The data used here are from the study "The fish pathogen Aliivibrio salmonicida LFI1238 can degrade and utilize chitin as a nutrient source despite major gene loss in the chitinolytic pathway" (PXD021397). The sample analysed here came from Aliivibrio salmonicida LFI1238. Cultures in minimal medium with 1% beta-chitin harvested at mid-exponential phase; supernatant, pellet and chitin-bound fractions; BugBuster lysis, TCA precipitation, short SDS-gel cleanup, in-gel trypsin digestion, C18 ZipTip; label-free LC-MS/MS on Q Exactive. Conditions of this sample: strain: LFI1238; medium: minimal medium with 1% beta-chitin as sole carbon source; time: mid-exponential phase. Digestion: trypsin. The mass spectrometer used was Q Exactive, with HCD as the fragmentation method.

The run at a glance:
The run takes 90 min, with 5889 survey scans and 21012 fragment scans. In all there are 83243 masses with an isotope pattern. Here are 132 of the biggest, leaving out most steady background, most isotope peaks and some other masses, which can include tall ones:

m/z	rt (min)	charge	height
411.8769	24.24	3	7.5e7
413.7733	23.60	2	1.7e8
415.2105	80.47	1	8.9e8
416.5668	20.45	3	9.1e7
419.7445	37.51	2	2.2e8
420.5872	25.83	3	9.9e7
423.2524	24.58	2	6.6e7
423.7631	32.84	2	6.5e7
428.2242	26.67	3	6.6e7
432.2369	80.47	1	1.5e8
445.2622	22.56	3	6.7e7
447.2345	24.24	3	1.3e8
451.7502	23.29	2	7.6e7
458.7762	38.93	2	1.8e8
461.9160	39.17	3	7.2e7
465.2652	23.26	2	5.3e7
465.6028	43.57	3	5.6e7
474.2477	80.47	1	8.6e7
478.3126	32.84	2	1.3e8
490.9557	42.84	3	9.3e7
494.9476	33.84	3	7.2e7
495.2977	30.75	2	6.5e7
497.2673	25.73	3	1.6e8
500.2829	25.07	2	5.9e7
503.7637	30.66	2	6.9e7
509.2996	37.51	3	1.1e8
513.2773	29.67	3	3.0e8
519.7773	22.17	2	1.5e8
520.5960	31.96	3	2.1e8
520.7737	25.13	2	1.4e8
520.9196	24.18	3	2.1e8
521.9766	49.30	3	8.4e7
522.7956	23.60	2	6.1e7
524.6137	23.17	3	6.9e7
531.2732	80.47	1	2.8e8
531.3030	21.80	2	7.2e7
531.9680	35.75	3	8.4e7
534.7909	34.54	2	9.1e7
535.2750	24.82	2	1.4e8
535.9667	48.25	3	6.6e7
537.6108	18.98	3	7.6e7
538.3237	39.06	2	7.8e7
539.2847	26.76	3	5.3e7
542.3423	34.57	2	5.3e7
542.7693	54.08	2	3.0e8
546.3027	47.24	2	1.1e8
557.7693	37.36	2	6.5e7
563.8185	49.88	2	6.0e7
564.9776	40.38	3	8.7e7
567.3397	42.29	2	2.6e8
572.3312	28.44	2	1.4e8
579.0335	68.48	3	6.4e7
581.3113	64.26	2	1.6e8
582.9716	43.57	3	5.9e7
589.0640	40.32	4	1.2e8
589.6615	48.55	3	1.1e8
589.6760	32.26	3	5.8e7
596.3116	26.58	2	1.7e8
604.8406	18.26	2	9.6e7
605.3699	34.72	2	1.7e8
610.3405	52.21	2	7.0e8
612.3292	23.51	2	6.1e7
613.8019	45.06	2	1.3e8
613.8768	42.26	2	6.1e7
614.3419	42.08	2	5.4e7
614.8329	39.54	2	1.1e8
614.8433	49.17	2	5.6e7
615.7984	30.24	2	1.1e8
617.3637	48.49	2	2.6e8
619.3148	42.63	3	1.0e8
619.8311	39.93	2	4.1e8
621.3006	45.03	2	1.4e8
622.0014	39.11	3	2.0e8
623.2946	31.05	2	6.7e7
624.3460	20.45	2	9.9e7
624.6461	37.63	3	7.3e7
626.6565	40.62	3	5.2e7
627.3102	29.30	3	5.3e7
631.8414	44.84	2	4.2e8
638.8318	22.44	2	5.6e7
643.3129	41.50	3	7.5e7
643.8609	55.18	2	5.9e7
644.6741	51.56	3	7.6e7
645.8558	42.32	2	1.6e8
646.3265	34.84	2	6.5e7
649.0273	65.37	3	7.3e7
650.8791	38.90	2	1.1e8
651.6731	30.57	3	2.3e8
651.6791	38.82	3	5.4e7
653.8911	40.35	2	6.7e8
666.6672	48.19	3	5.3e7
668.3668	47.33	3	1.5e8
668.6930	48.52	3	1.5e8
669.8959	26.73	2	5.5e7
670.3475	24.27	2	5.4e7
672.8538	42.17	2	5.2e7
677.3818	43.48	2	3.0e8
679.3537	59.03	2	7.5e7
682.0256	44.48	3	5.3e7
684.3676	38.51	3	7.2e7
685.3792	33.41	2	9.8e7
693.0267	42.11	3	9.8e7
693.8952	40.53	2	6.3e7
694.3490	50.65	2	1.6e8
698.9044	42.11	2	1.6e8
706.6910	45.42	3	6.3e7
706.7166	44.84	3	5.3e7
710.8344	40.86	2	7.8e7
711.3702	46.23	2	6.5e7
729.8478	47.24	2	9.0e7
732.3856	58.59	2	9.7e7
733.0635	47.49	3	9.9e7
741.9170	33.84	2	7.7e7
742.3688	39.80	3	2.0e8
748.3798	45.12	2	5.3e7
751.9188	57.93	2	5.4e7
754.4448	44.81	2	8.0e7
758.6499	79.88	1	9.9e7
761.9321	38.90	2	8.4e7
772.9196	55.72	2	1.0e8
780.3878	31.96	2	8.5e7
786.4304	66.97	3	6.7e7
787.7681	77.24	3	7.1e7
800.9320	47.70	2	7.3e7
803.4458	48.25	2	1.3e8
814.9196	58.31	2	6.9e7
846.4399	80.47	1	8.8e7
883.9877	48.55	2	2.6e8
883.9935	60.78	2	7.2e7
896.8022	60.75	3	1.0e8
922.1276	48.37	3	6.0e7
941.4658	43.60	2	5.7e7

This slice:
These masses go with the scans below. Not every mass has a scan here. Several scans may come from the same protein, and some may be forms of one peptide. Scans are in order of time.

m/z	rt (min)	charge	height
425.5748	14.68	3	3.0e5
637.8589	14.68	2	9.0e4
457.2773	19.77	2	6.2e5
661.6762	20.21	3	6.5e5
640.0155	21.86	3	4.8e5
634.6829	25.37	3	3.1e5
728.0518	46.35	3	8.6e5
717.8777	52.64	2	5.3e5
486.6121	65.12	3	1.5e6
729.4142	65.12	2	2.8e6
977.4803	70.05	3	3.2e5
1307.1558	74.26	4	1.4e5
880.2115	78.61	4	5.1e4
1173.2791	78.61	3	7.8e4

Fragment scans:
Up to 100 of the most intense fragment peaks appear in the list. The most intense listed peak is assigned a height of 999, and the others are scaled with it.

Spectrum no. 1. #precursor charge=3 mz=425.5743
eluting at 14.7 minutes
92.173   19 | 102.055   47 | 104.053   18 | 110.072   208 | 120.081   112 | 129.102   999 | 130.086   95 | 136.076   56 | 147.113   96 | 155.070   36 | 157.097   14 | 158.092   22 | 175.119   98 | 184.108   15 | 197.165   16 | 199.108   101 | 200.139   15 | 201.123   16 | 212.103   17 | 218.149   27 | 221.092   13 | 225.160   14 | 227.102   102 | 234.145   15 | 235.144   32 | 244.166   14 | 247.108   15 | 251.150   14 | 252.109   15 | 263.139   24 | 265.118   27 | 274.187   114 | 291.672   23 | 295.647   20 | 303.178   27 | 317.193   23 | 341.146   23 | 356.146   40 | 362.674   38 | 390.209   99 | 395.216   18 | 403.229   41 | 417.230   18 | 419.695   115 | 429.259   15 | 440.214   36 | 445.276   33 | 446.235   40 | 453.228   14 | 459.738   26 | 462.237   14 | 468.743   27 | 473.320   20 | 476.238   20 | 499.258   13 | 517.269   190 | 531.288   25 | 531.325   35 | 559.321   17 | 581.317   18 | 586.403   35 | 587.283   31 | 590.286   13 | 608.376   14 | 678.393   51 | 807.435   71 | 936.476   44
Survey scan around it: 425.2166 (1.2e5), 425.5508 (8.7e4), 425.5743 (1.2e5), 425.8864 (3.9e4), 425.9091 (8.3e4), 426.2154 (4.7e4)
Matched peaks:
102.055	immonium E
120.081	immonium F
158.092	y1-NH3
175.119	y1
225.160	b2-NH3
274.187	y2
356.146	PEE internal
395.216	y6-H2O 2+
403.229	y3
459.738	y7-H2O 2+
468.743	y7 2+
517.269	y8 2+
531.325	y4
581.317	y9 2+
678.393	y5
807.435	y6
936.476	y7
Ranking:
1) IKPEEFKEVR (prob. 99%)
From: Acyl carrier protein (acpP, B6EI49)

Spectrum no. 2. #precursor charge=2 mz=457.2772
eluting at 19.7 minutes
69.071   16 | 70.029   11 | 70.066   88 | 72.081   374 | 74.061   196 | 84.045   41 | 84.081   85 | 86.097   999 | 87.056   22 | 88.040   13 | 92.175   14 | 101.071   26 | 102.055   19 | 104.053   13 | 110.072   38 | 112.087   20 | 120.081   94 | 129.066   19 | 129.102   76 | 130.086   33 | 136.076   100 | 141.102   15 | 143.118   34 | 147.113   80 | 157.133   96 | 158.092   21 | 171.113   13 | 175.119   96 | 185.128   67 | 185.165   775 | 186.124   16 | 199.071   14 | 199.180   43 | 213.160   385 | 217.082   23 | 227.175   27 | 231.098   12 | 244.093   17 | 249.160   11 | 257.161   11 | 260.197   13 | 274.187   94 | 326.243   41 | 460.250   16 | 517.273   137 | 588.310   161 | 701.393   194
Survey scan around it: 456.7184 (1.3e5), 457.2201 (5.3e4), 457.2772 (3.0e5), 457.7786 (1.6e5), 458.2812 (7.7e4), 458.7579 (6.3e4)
Matched peaks:
72.081	immonium V
84.045	immonium E-H2O
86.097	immonium L/I
101.071	AG-CO internal
102.055	immonium E
112.087	immonium R-NH3
129.066	AG internal
157.133	LA-CO internal
158.092	y1-NH3
175.119	y1
185.128	LA internal
185.165	a2
199.180	IL-CO internal
213.160	b2
227.175	IL internal
244.093	GGE internal
257.161	y2-NH3
274.187	y2
326.243	b3
460.250	y4
517.273	y5
588.310	y6
701.393	y7
Ranking:
1) VILAGGEVR (prob. 99%)
From: Glycerol-3-phosphate repressor protein (glpR, B6ER10)

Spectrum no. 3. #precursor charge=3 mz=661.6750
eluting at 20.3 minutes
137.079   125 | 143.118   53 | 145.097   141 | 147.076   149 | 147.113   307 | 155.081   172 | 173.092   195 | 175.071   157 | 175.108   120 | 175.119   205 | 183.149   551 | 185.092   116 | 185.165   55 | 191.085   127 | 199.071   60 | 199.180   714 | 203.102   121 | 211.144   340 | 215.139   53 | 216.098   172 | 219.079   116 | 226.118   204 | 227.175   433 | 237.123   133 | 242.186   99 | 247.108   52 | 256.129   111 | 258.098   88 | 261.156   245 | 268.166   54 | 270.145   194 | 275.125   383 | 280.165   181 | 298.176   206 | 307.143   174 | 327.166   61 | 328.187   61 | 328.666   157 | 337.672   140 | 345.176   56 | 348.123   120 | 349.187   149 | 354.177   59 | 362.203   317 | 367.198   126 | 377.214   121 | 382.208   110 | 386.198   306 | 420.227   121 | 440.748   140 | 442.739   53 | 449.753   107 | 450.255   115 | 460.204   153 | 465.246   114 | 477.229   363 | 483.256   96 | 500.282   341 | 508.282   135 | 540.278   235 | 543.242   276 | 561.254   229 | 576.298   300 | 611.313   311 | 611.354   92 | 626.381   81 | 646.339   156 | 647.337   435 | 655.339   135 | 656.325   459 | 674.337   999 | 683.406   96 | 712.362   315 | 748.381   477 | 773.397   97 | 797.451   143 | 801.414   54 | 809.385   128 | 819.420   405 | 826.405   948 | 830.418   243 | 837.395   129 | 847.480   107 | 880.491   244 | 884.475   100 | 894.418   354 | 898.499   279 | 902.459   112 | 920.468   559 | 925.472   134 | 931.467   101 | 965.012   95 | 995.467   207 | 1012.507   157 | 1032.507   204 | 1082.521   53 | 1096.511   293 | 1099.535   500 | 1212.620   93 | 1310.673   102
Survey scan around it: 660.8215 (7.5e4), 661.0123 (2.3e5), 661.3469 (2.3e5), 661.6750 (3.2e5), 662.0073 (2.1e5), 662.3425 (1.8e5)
Matched peaks:
175.119	y1
275.125	b2
280.165	PLS-H2O internal
298.176	PLS internal
328.666	b7-H2O 2+
337.672	b7 2+
377.214	y3
386.198	b8 2+
442.739	b9 2+
460.204	b5
540.278	y4
543.242	b6-H2O
561.254	b6
611.313	y5
646.339	y12-H2O 2+
655.339	y12 2+
656.325	b7-H2O
674.337	b7
712.362	y6
809.385	y7-NH3
826.405	y7
884.475	b9
925.472	y8
1012.507	y9
1099.535	y10
1212.620	y11
Ranking:
1) HHGGATIPLSSVNTAYTTR (prob. 99%)
From: Glycerol-3-phosphate repressor protein (glpR, B6ER10)
Likely co-fragmented peptide: IITTGGGGM[+15.9949]VLC[+57.0215]K, charge 2, m/z 661.84; its peaks: y1 147.113, b2 227.175, y2 307.143, y3 420.227, y8 837.395, y9 894.418, y10 995.467, y11 1096.511

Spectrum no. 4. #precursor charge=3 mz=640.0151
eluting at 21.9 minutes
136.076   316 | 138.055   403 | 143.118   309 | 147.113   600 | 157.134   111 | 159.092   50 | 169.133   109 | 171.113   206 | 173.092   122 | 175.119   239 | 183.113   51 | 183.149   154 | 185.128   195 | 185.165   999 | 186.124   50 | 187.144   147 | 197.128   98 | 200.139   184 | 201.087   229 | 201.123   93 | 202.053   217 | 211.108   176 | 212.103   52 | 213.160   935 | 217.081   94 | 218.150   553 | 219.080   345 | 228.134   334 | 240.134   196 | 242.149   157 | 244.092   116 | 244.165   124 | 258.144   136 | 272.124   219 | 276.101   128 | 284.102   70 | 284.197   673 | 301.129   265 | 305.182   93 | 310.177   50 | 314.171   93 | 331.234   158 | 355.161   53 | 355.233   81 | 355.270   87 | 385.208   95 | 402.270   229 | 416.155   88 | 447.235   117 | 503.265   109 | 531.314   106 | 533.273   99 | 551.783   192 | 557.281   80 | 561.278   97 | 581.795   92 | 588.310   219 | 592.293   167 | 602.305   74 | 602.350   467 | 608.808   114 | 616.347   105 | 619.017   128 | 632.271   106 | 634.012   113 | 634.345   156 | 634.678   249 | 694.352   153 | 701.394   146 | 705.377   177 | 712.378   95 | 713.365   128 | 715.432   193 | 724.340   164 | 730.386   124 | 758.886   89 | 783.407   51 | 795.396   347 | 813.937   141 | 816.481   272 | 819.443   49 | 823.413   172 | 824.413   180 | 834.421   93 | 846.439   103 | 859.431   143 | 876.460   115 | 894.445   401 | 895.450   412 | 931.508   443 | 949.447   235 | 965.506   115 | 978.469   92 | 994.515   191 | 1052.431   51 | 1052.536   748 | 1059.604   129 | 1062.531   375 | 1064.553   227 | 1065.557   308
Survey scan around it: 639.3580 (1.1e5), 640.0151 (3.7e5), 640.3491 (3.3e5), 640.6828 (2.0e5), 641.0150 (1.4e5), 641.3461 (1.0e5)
Matched peaks:
147.113	y1
200.139	y2-H2O
201.123	y2-NH3
218.150	y2
272.124	AEA internal
314.171	IAE internal
331.234	y3
385.208	IAEA internal
402.270	y4
503.265	b4
531.314	y5
551.783	b9 2+
602.305	b10 2+
602.350	y6
616.347	b5
634.012	precursor-H2O 3+
634.345	precursor-NH3 3+
634.678	precursor-NH3 3+ isotope
712.378	b6-H2O
713.365	b6-NH3
715.432	y7
730.386	b6
758.886	b13 2+
816.481	y8
859.431	b7
931.508	y9
1059.604	y10
Ranking:
1) KVM[+15.9949]QLNEKDTIAEALAK (prob. 99%)
From: Glycerol-3-phosphate repressor protein (glpR, B6ER10)

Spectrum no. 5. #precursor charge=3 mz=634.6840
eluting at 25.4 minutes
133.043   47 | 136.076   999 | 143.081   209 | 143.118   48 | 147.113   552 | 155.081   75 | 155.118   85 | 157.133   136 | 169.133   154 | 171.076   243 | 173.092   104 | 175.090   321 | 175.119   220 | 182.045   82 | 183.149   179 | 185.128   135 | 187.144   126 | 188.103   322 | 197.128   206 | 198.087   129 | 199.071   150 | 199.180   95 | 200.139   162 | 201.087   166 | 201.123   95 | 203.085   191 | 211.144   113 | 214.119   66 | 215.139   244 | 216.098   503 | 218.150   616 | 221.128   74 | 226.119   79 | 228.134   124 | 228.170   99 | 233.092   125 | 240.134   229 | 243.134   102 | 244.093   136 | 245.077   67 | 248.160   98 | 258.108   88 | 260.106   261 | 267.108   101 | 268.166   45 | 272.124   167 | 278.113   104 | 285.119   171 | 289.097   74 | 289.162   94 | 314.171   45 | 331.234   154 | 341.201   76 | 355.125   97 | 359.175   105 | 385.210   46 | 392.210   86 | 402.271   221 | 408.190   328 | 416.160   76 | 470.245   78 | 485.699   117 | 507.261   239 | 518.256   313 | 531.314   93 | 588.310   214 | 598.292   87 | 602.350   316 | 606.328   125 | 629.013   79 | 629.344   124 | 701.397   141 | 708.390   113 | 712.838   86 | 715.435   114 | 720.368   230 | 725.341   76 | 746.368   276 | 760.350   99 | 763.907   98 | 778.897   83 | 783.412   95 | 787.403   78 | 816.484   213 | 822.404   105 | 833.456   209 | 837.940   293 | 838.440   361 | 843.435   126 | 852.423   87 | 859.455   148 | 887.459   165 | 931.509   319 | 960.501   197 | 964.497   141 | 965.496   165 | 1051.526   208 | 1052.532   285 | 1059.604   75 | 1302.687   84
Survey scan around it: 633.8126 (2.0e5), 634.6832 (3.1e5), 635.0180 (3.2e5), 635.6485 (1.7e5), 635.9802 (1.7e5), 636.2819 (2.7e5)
Against scan 4, the neutral mass is about 15.99 Da lighter. The peaks in common include scan 4's y3, y4, y5, y6, y7, y8, y9 and y10. Moved by the same mass: scan 4's b7 to 843.435.
Matched peaks:
147.113	y1
200.139	y2-H2O
201.123	y2-NH3
211.144	b2-NH3
218.150	y2
228.170	b2
272.124	AEA internal
314.171	IAE internal
331.234	y3
341.201	b3-H2O
359.175	VMQ internal
385.210	IAEA internal
402.271	y4
470.245	b4-NH3
531.314	y5
602.350	y6
629.013	precursor-NH3 3+
629.344	precursor-NH3 3+ isotope
708.390	y13 2+
715.435	y7
763.907	y14-NH3 2+
816.484	y8
837.940	y15 2+
838.440	y15 2+ isotope
843.435	b7
931.509	y9
1059.604	y10
1302.687	y12
Ranking:
1) KVMQLNEKDTIAEALAK (prob. 99%)
From: Glycerol-3-phosphate repressor protein (glpR, B6ER10)
Likely co-fragmented peptide: MAEQDEKLTLLDGNEAK, charge 3, m/z 635.65; its peaks: b2 203.085, y5 518.256, y7 746.368, y8 859.455, y9 960.501

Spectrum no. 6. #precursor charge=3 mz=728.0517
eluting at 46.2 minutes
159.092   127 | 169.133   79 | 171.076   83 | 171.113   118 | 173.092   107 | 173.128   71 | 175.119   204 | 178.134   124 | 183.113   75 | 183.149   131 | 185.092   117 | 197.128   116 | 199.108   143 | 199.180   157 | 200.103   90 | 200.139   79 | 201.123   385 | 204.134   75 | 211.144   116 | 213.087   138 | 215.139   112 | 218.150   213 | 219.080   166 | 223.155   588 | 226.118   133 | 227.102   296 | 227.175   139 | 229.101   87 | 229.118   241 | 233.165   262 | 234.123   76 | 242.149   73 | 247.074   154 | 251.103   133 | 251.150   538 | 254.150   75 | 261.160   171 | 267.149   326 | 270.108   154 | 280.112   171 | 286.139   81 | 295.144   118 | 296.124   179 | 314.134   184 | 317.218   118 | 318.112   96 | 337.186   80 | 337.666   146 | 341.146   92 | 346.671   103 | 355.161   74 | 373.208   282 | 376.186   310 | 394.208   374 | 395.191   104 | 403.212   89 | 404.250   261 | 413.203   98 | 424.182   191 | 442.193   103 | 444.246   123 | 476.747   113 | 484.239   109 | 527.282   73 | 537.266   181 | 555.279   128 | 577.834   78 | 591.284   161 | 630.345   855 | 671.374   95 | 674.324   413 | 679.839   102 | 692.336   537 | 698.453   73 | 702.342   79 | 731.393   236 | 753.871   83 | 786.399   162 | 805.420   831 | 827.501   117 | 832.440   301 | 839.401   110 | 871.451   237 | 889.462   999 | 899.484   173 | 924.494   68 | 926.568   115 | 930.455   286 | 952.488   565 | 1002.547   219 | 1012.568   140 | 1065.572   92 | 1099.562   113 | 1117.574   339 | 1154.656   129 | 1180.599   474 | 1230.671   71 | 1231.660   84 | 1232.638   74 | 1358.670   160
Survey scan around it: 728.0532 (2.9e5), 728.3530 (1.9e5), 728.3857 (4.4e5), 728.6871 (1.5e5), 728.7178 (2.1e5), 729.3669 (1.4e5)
Matched peaks:
171.113	IG internal
173.092	AT internal
183.149	IP-CO internal
185.092	PD-CO internal
197.128	TL-H2O internal
199.108	TP internal
200.139	y2-H2O
201.123	y2-NH3
211.144	IP internal
213.087	PD internal
215.139	TL internal
218.150	y2
223.155	a2
227.102	PE internal
229.118	ID internal
233.165	LF-CO internal
251.150	b2
261.160	LF internal
267.149	y5 2+
270.108	PDG internal
286.139	DIG internal
296.124	PES-H2O internal
314.134	PES internal
317.218	y3
337.666	b7-H2O 2+
341.146	PDGA internal
346.671	b7 2+
373.208	IGTT internal
376.186	FID internal
394.208	b8-H2O 2+
403.212	b8 2+
404.250	y4
413.203	PESV internal
442.193	PDGAT internal
476.747	b9 2+
484.239	PESVA internal
555.279	PDGATL internal
591.284	b6
630.345	y6
674.324	b7-H2O
692.336	b7
731.393	y7
805.420	b8
832.440	y8
871.451	y9-H2O
889.462	y9
924.494	a9
952.488	b9
1002.547	y10
1065.572	b10
1099.562	y11-H2O
1117.574	y11
1180.599	b11
Ranking:
1) HIPDGATLFIDIGTTPESVAK (prob. 99%)
From: Glycerol-3-phosphate repressor protein (glpR, B6ER10)

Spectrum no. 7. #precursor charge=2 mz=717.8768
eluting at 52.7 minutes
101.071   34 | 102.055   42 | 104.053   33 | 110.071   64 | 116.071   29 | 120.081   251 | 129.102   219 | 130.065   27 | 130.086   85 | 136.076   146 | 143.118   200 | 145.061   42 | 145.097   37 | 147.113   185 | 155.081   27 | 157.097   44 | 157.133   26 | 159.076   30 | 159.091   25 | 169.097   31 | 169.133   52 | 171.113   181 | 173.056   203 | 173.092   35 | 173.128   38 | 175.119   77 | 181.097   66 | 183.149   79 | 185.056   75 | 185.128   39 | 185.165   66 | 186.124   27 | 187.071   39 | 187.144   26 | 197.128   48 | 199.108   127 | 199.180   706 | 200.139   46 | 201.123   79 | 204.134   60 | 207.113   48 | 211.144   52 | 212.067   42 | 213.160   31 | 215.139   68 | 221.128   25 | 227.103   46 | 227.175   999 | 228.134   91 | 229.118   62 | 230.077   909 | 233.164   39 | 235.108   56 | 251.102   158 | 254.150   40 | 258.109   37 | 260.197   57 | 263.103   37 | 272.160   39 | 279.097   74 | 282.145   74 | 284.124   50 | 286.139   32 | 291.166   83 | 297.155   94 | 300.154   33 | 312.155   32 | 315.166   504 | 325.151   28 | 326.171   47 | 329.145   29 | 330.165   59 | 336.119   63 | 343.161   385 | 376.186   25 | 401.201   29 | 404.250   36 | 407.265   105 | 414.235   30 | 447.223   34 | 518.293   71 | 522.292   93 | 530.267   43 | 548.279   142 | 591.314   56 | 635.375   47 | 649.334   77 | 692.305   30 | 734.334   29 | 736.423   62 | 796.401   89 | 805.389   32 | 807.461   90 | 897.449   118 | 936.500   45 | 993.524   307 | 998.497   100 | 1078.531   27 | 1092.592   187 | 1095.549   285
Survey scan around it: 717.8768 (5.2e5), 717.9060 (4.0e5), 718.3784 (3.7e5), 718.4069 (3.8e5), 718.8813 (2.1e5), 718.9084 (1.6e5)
Matched peaks:
102.055	immonium E
120.081	immonium F
129.102	y1-H2O
130.086	y1-NH3
145.061	a2
147.113	y1
173.056	b2
212.067	b3-H2O
228.134	GGI internal
230.077	b3
258.109	GEA internal
260.197	y2
286.139	VGE internal
312.155	TLD-H2O internal
315.166	a4
325.151	b4-H2O
330.165	TLD internal
343.161	b4
376.186	LDF internal
401.201	ATLD internal
407.265	y3
522.292	y4
635.375	y5
736.423	y6
807.461	y7
936.500	y8
993.524	y9
1092.592	y10
Ranking:
1) DGGIVGEATLDFIK (prob. 99%)
From: Glycerol-3-phosphate repressor protein (glpR, B6ER10)
Likely co-fragmented peptide: LLIPTTFMNLSGK, charge 2, m/z 717.90; its peaks: y2 204.134, b2 227.175, y3 291.166, y4 404.250, y5 518.293, y6 649.334, y7 796.401, y8 897.449, y9 998.497, y10 1095.549

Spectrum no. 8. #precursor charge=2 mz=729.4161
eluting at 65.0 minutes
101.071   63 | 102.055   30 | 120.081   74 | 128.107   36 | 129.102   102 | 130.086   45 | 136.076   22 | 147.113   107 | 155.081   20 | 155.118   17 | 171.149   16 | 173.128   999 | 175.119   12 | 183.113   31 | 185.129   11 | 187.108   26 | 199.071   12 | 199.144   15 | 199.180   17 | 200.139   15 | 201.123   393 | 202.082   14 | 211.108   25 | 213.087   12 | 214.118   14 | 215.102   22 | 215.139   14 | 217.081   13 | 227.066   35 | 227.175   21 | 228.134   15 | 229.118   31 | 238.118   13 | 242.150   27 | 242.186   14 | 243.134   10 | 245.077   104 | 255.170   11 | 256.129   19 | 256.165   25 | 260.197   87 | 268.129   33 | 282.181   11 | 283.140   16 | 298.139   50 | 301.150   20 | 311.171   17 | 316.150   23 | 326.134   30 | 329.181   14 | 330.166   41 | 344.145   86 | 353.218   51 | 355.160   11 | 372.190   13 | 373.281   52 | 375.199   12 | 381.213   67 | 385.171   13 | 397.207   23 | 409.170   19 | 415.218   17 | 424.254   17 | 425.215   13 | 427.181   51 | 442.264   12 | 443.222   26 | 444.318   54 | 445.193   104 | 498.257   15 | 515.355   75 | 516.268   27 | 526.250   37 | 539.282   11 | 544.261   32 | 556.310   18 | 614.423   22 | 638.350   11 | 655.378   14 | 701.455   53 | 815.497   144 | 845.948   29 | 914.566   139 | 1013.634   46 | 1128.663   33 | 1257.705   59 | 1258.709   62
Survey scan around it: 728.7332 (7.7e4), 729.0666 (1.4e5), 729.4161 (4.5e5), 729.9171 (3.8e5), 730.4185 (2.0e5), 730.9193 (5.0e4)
Matched peaks:
102.055	immonium E
129.102	y1-H2O
130.086	y1-NH3
147.113	y1
171.149	VV-CO internal
173.128	a2
183.113	b2-H2O
185.129	AL internal
187.108	SV internal
199.144	VV internal
199.180	LL-CO internal
201.123	b2
202.082	NS internal
211.108	VE-H2O internal
214.118	VN internal
215.102	DV internal
217.081	ED-CO internal
227.066	ED-H2O internal
227.175	LL internal
229.118	VE internal
242.150	VAA internal
242.186	y2-H2O
245.077	ED internal
256.165	AAL internal
260.197	y2
283.140	VNS-H2O internal
301.150	VNS internal
326.134	VED-H2O internal
329.181	SVAA internal
330.166	b3
344.145	VED internal
372.190	NSVA internal
373.281	y3
427.181	b4-H2O
444.318	y4
445.193	b4
515.355	y5
516.268	a5
526.250	b5-H2O
544.261	b5
614.423	y6
701.455	y7
815.497	y8
914.566	y9
1013.634	y10
1128.663	y11
1257.705	y12
1258.709	y12 isotope
Ranking:
1) TVEDVVNSVAALLK (prob. 99%)
From: Acyl carrier protein (acpP, B6EI49)

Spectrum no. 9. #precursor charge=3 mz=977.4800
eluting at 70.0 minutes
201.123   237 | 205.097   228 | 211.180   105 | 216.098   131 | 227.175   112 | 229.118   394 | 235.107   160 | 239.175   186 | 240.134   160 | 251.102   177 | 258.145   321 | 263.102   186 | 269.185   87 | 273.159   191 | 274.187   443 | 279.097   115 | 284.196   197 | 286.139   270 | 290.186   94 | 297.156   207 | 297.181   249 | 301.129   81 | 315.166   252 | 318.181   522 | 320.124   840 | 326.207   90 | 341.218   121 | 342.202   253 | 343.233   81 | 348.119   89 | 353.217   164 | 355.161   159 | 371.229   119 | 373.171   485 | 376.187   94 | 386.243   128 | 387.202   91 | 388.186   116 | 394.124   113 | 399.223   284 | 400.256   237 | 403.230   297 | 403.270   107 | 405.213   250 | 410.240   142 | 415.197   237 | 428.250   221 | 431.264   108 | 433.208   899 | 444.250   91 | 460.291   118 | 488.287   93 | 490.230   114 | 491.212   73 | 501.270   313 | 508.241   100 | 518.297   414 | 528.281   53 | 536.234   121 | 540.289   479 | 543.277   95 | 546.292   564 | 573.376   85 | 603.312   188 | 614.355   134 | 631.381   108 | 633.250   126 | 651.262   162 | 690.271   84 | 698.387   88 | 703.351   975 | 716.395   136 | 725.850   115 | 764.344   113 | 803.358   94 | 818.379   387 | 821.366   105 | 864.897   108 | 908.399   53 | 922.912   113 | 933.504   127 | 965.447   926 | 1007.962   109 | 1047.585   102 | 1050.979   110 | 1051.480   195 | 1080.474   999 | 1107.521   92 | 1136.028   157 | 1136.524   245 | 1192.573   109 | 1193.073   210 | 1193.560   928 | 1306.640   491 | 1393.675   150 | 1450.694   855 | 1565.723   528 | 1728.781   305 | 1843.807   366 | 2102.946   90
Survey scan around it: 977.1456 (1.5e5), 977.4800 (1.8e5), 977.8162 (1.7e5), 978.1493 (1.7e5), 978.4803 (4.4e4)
Matched peaks:
201.123	a2
205.097	FG internal
227.175	IL internal
229.118	b2
235.107	DF-CO internal
240.134	GIS-H2O internal
251.102	DY-CO internal
258.145	GIS internal
263.102	DF internal
274.187	y2
279.097	DY internal
284.196	GIL internal
286.139	GID internal
301.129	YH internal
315.166	GISG internal
318.181	FGI internal
320.124	DFG internal
341.218	GILG internal
342.202	LLD internal
371.229	LGIS internal
373.171	SGID internal
376.187	b3
394.124	DYD internal
403.230	y3
405.213	a4
415.197	b4-H2O
431.264	FGIL internal
433.208	b4
491.212	LDFD internal
518.297	a5
528.281	b5-H2O
540.289	y4
546.292	b5
698.387	b7-H2O
703.351	y5
716.395	b7
725.850	y12 2+
818.379	y6
864.897	y14 2+
965.447	y7
1050.979	y18 2+
1051.480	y18 2+ isotope
1080.474	y8
1107.521	y19 2+
1136.028	y20 2+
1136.524	y20 2+ isotope
1192.573	y21 2+
1193.073	y21 2+ isotope
1193.560	y9
1306.640	y10
1393.675	y11
1450.694	y12
1565.723	y13
1728.781	y14
1843.807	y15
Ranking:
1) LDFGILGISGIDYDGSLLDFDYHEVR selected as M+1 (prob. 99%)
From: Glycerol-3-phosphate repressor protein (glpR, B6ER10)

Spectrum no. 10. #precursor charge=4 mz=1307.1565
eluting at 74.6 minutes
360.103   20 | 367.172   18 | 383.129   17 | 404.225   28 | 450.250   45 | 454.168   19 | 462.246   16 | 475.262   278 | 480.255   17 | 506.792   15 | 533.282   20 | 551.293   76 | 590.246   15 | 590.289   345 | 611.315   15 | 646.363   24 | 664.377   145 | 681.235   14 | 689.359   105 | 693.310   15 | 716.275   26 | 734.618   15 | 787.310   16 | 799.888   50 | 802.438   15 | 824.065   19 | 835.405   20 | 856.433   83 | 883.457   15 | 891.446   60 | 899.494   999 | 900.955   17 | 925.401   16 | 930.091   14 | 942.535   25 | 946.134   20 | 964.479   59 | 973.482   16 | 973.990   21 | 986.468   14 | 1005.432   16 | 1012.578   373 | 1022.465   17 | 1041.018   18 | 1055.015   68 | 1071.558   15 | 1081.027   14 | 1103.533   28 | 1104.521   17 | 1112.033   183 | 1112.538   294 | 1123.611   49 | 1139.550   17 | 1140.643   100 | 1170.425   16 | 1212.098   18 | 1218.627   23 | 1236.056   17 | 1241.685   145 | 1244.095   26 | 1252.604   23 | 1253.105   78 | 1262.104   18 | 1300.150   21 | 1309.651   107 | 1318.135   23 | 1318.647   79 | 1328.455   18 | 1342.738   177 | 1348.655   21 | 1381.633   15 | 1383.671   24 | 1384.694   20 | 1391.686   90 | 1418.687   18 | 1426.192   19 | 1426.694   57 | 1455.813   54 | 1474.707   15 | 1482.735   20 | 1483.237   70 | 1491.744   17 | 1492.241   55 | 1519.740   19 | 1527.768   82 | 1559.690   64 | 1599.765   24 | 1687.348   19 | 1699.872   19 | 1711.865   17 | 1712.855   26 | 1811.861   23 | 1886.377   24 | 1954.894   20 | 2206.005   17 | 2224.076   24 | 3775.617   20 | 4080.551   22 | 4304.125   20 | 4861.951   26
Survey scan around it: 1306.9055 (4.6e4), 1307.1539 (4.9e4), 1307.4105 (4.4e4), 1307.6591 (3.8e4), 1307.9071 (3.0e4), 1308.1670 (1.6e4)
Matched peaks: -
Ranking: none found

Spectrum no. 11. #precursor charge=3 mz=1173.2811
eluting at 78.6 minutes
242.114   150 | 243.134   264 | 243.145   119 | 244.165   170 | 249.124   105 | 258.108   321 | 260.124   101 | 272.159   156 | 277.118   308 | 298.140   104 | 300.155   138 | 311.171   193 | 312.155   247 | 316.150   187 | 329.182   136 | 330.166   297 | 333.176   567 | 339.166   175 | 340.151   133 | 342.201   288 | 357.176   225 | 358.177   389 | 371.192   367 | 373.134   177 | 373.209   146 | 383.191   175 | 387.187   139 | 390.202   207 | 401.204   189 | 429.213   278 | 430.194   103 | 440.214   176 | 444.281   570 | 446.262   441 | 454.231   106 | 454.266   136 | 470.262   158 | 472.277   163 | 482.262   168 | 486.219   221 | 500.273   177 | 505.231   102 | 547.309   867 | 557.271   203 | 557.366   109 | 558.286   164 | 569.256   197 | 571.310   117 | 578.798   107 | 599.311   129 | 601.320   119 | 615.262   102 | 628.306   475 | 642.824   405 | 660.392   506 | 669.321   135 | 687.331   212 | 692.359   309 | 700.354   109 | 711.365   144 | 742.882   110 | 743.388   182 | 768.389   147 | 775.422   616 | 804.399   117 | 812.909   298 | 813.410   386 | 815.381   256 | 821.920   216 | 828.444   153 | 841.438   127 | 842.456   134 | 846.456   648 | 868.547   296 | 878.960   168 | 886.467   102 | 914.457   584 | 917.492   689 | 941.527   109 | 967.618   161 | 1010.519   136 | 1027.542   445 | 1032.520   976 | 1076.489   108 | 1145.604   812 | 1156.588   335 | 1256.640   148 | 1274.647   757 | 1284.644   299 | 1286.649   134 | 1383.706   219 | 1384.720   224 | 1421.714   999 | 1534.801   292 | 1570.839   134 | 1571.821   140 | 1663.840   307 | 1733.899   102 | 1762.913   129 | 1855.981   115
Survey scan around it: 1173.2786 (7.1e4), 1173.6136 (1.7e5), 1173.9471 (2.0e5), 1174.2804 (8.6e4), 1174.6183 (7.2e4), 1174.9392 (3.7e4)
Matched peaks:
242.114	TSA-H2O internal
243.134	LE internal
243.145	NK internal
249.124	FE-CO internal
258.108	EQ internal
260.124	TSA internal
272.159	SAL internal
277.118	FE internal
298.140	b3-H2O
300.155	IDA internal
311.171	QVT-H2O internal
312.155	DIT-H2O internal
316.150	b3
329.182	QVT internal
330.166	DIT internal
333.176	y3
339.166	EQV-H2O internal
342.201	VLE internal
357.176	EQV internal
371.192	LEQ internal
373.134	DAAD internal
373.209	TSAL internal
390.202	ELF internal
401.204	ADIT internal
430.194	b4
446.262	y4
470.262	EQVL internal
505.231	FEID internal
547.309	y5
558.286	b5
578.798	b10 2+
642.824	b11 2+
660.392	y6
669.321	b6-H2O
687.331	b6
692.359	b12 2+
711.365	y13 2+
742.882	b13 2+
743.388	b13 2+ isotope
775.422	y7
812.909	b15-H2O 2+
813.410	b15-NH3 2+
821.920	b15 2+
828.444	y8-H2O
846.456	y8
886.467	a8
914.457	b8
917.492	y9
1010.519	b9-NH3
1027.542	b9
1032.520	y10
1145.604	y11
1156.588	b10
1256.640	y12-H2O
1274.647	y12
1284.644	b11
1383.706	b12
1384.720	b12 isotope
1421.714	y13
1534.801	y14
1663.840	y15
1762.913	y16
Ranking:
1) TDVNKEQVLEQVTSALVELFEIDAADITLDAK (prob. 99%)
From: Acyl carrier protein (acpP, B6EI49)

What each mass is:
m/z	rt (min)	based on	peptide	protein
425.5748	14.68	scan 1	IKPEEFKEVR	acpP
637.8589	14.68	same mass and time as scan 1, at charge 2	IKPEEFKEVR	acpP
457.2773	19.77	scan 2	VILAGGEVR	glpR
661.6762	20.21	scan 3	HHGGATIPLSSVNTAYTTR	glpR
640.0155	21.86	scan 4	KVM[+15.9949]QLNEKDTIAEALAK	glpR
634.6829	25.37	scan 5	KVMQLNEKDTIAEALAK	glpR
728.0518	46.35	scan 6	HIPDGATLFIDIGTTPESVAK	glpR
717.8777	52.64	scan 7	DGGIVGEATLDFIK	glpR
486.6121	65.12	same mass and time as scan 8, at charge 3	TVEDVVNSVAALLK	acpP
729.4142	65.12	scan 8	TVEDVVNSVAALLK	acpP
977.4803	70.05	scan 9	LDFGILGISGIDYDGSLLDFDYHEVR selected as M+1	glpR
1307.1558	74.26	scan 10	not assigned	-
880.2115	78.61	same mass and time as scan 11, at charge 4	TDVNKEQVLEQVTSALVELFEIDAADITLDAK	acpP
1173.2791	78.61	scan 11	TDVNKEQVLEQVTSALVELFEIDAADITLDAK	acpP

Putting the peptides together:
- Scans 1, 8 and 11: 3 peptides of Acyl carrier protein (acpP, B6EI49). These scans cover residues 2-33 and 60-83 of its 83 residues.
- Scans 2, 3, 4, 5, 6, 7 and 9: 6 peptides of Glycerol-3-phosphate repressor protein (glpR, B6ER10). These scans cover residues 52-108, 138-146, 149-162 and 166-191 of its 255 residues.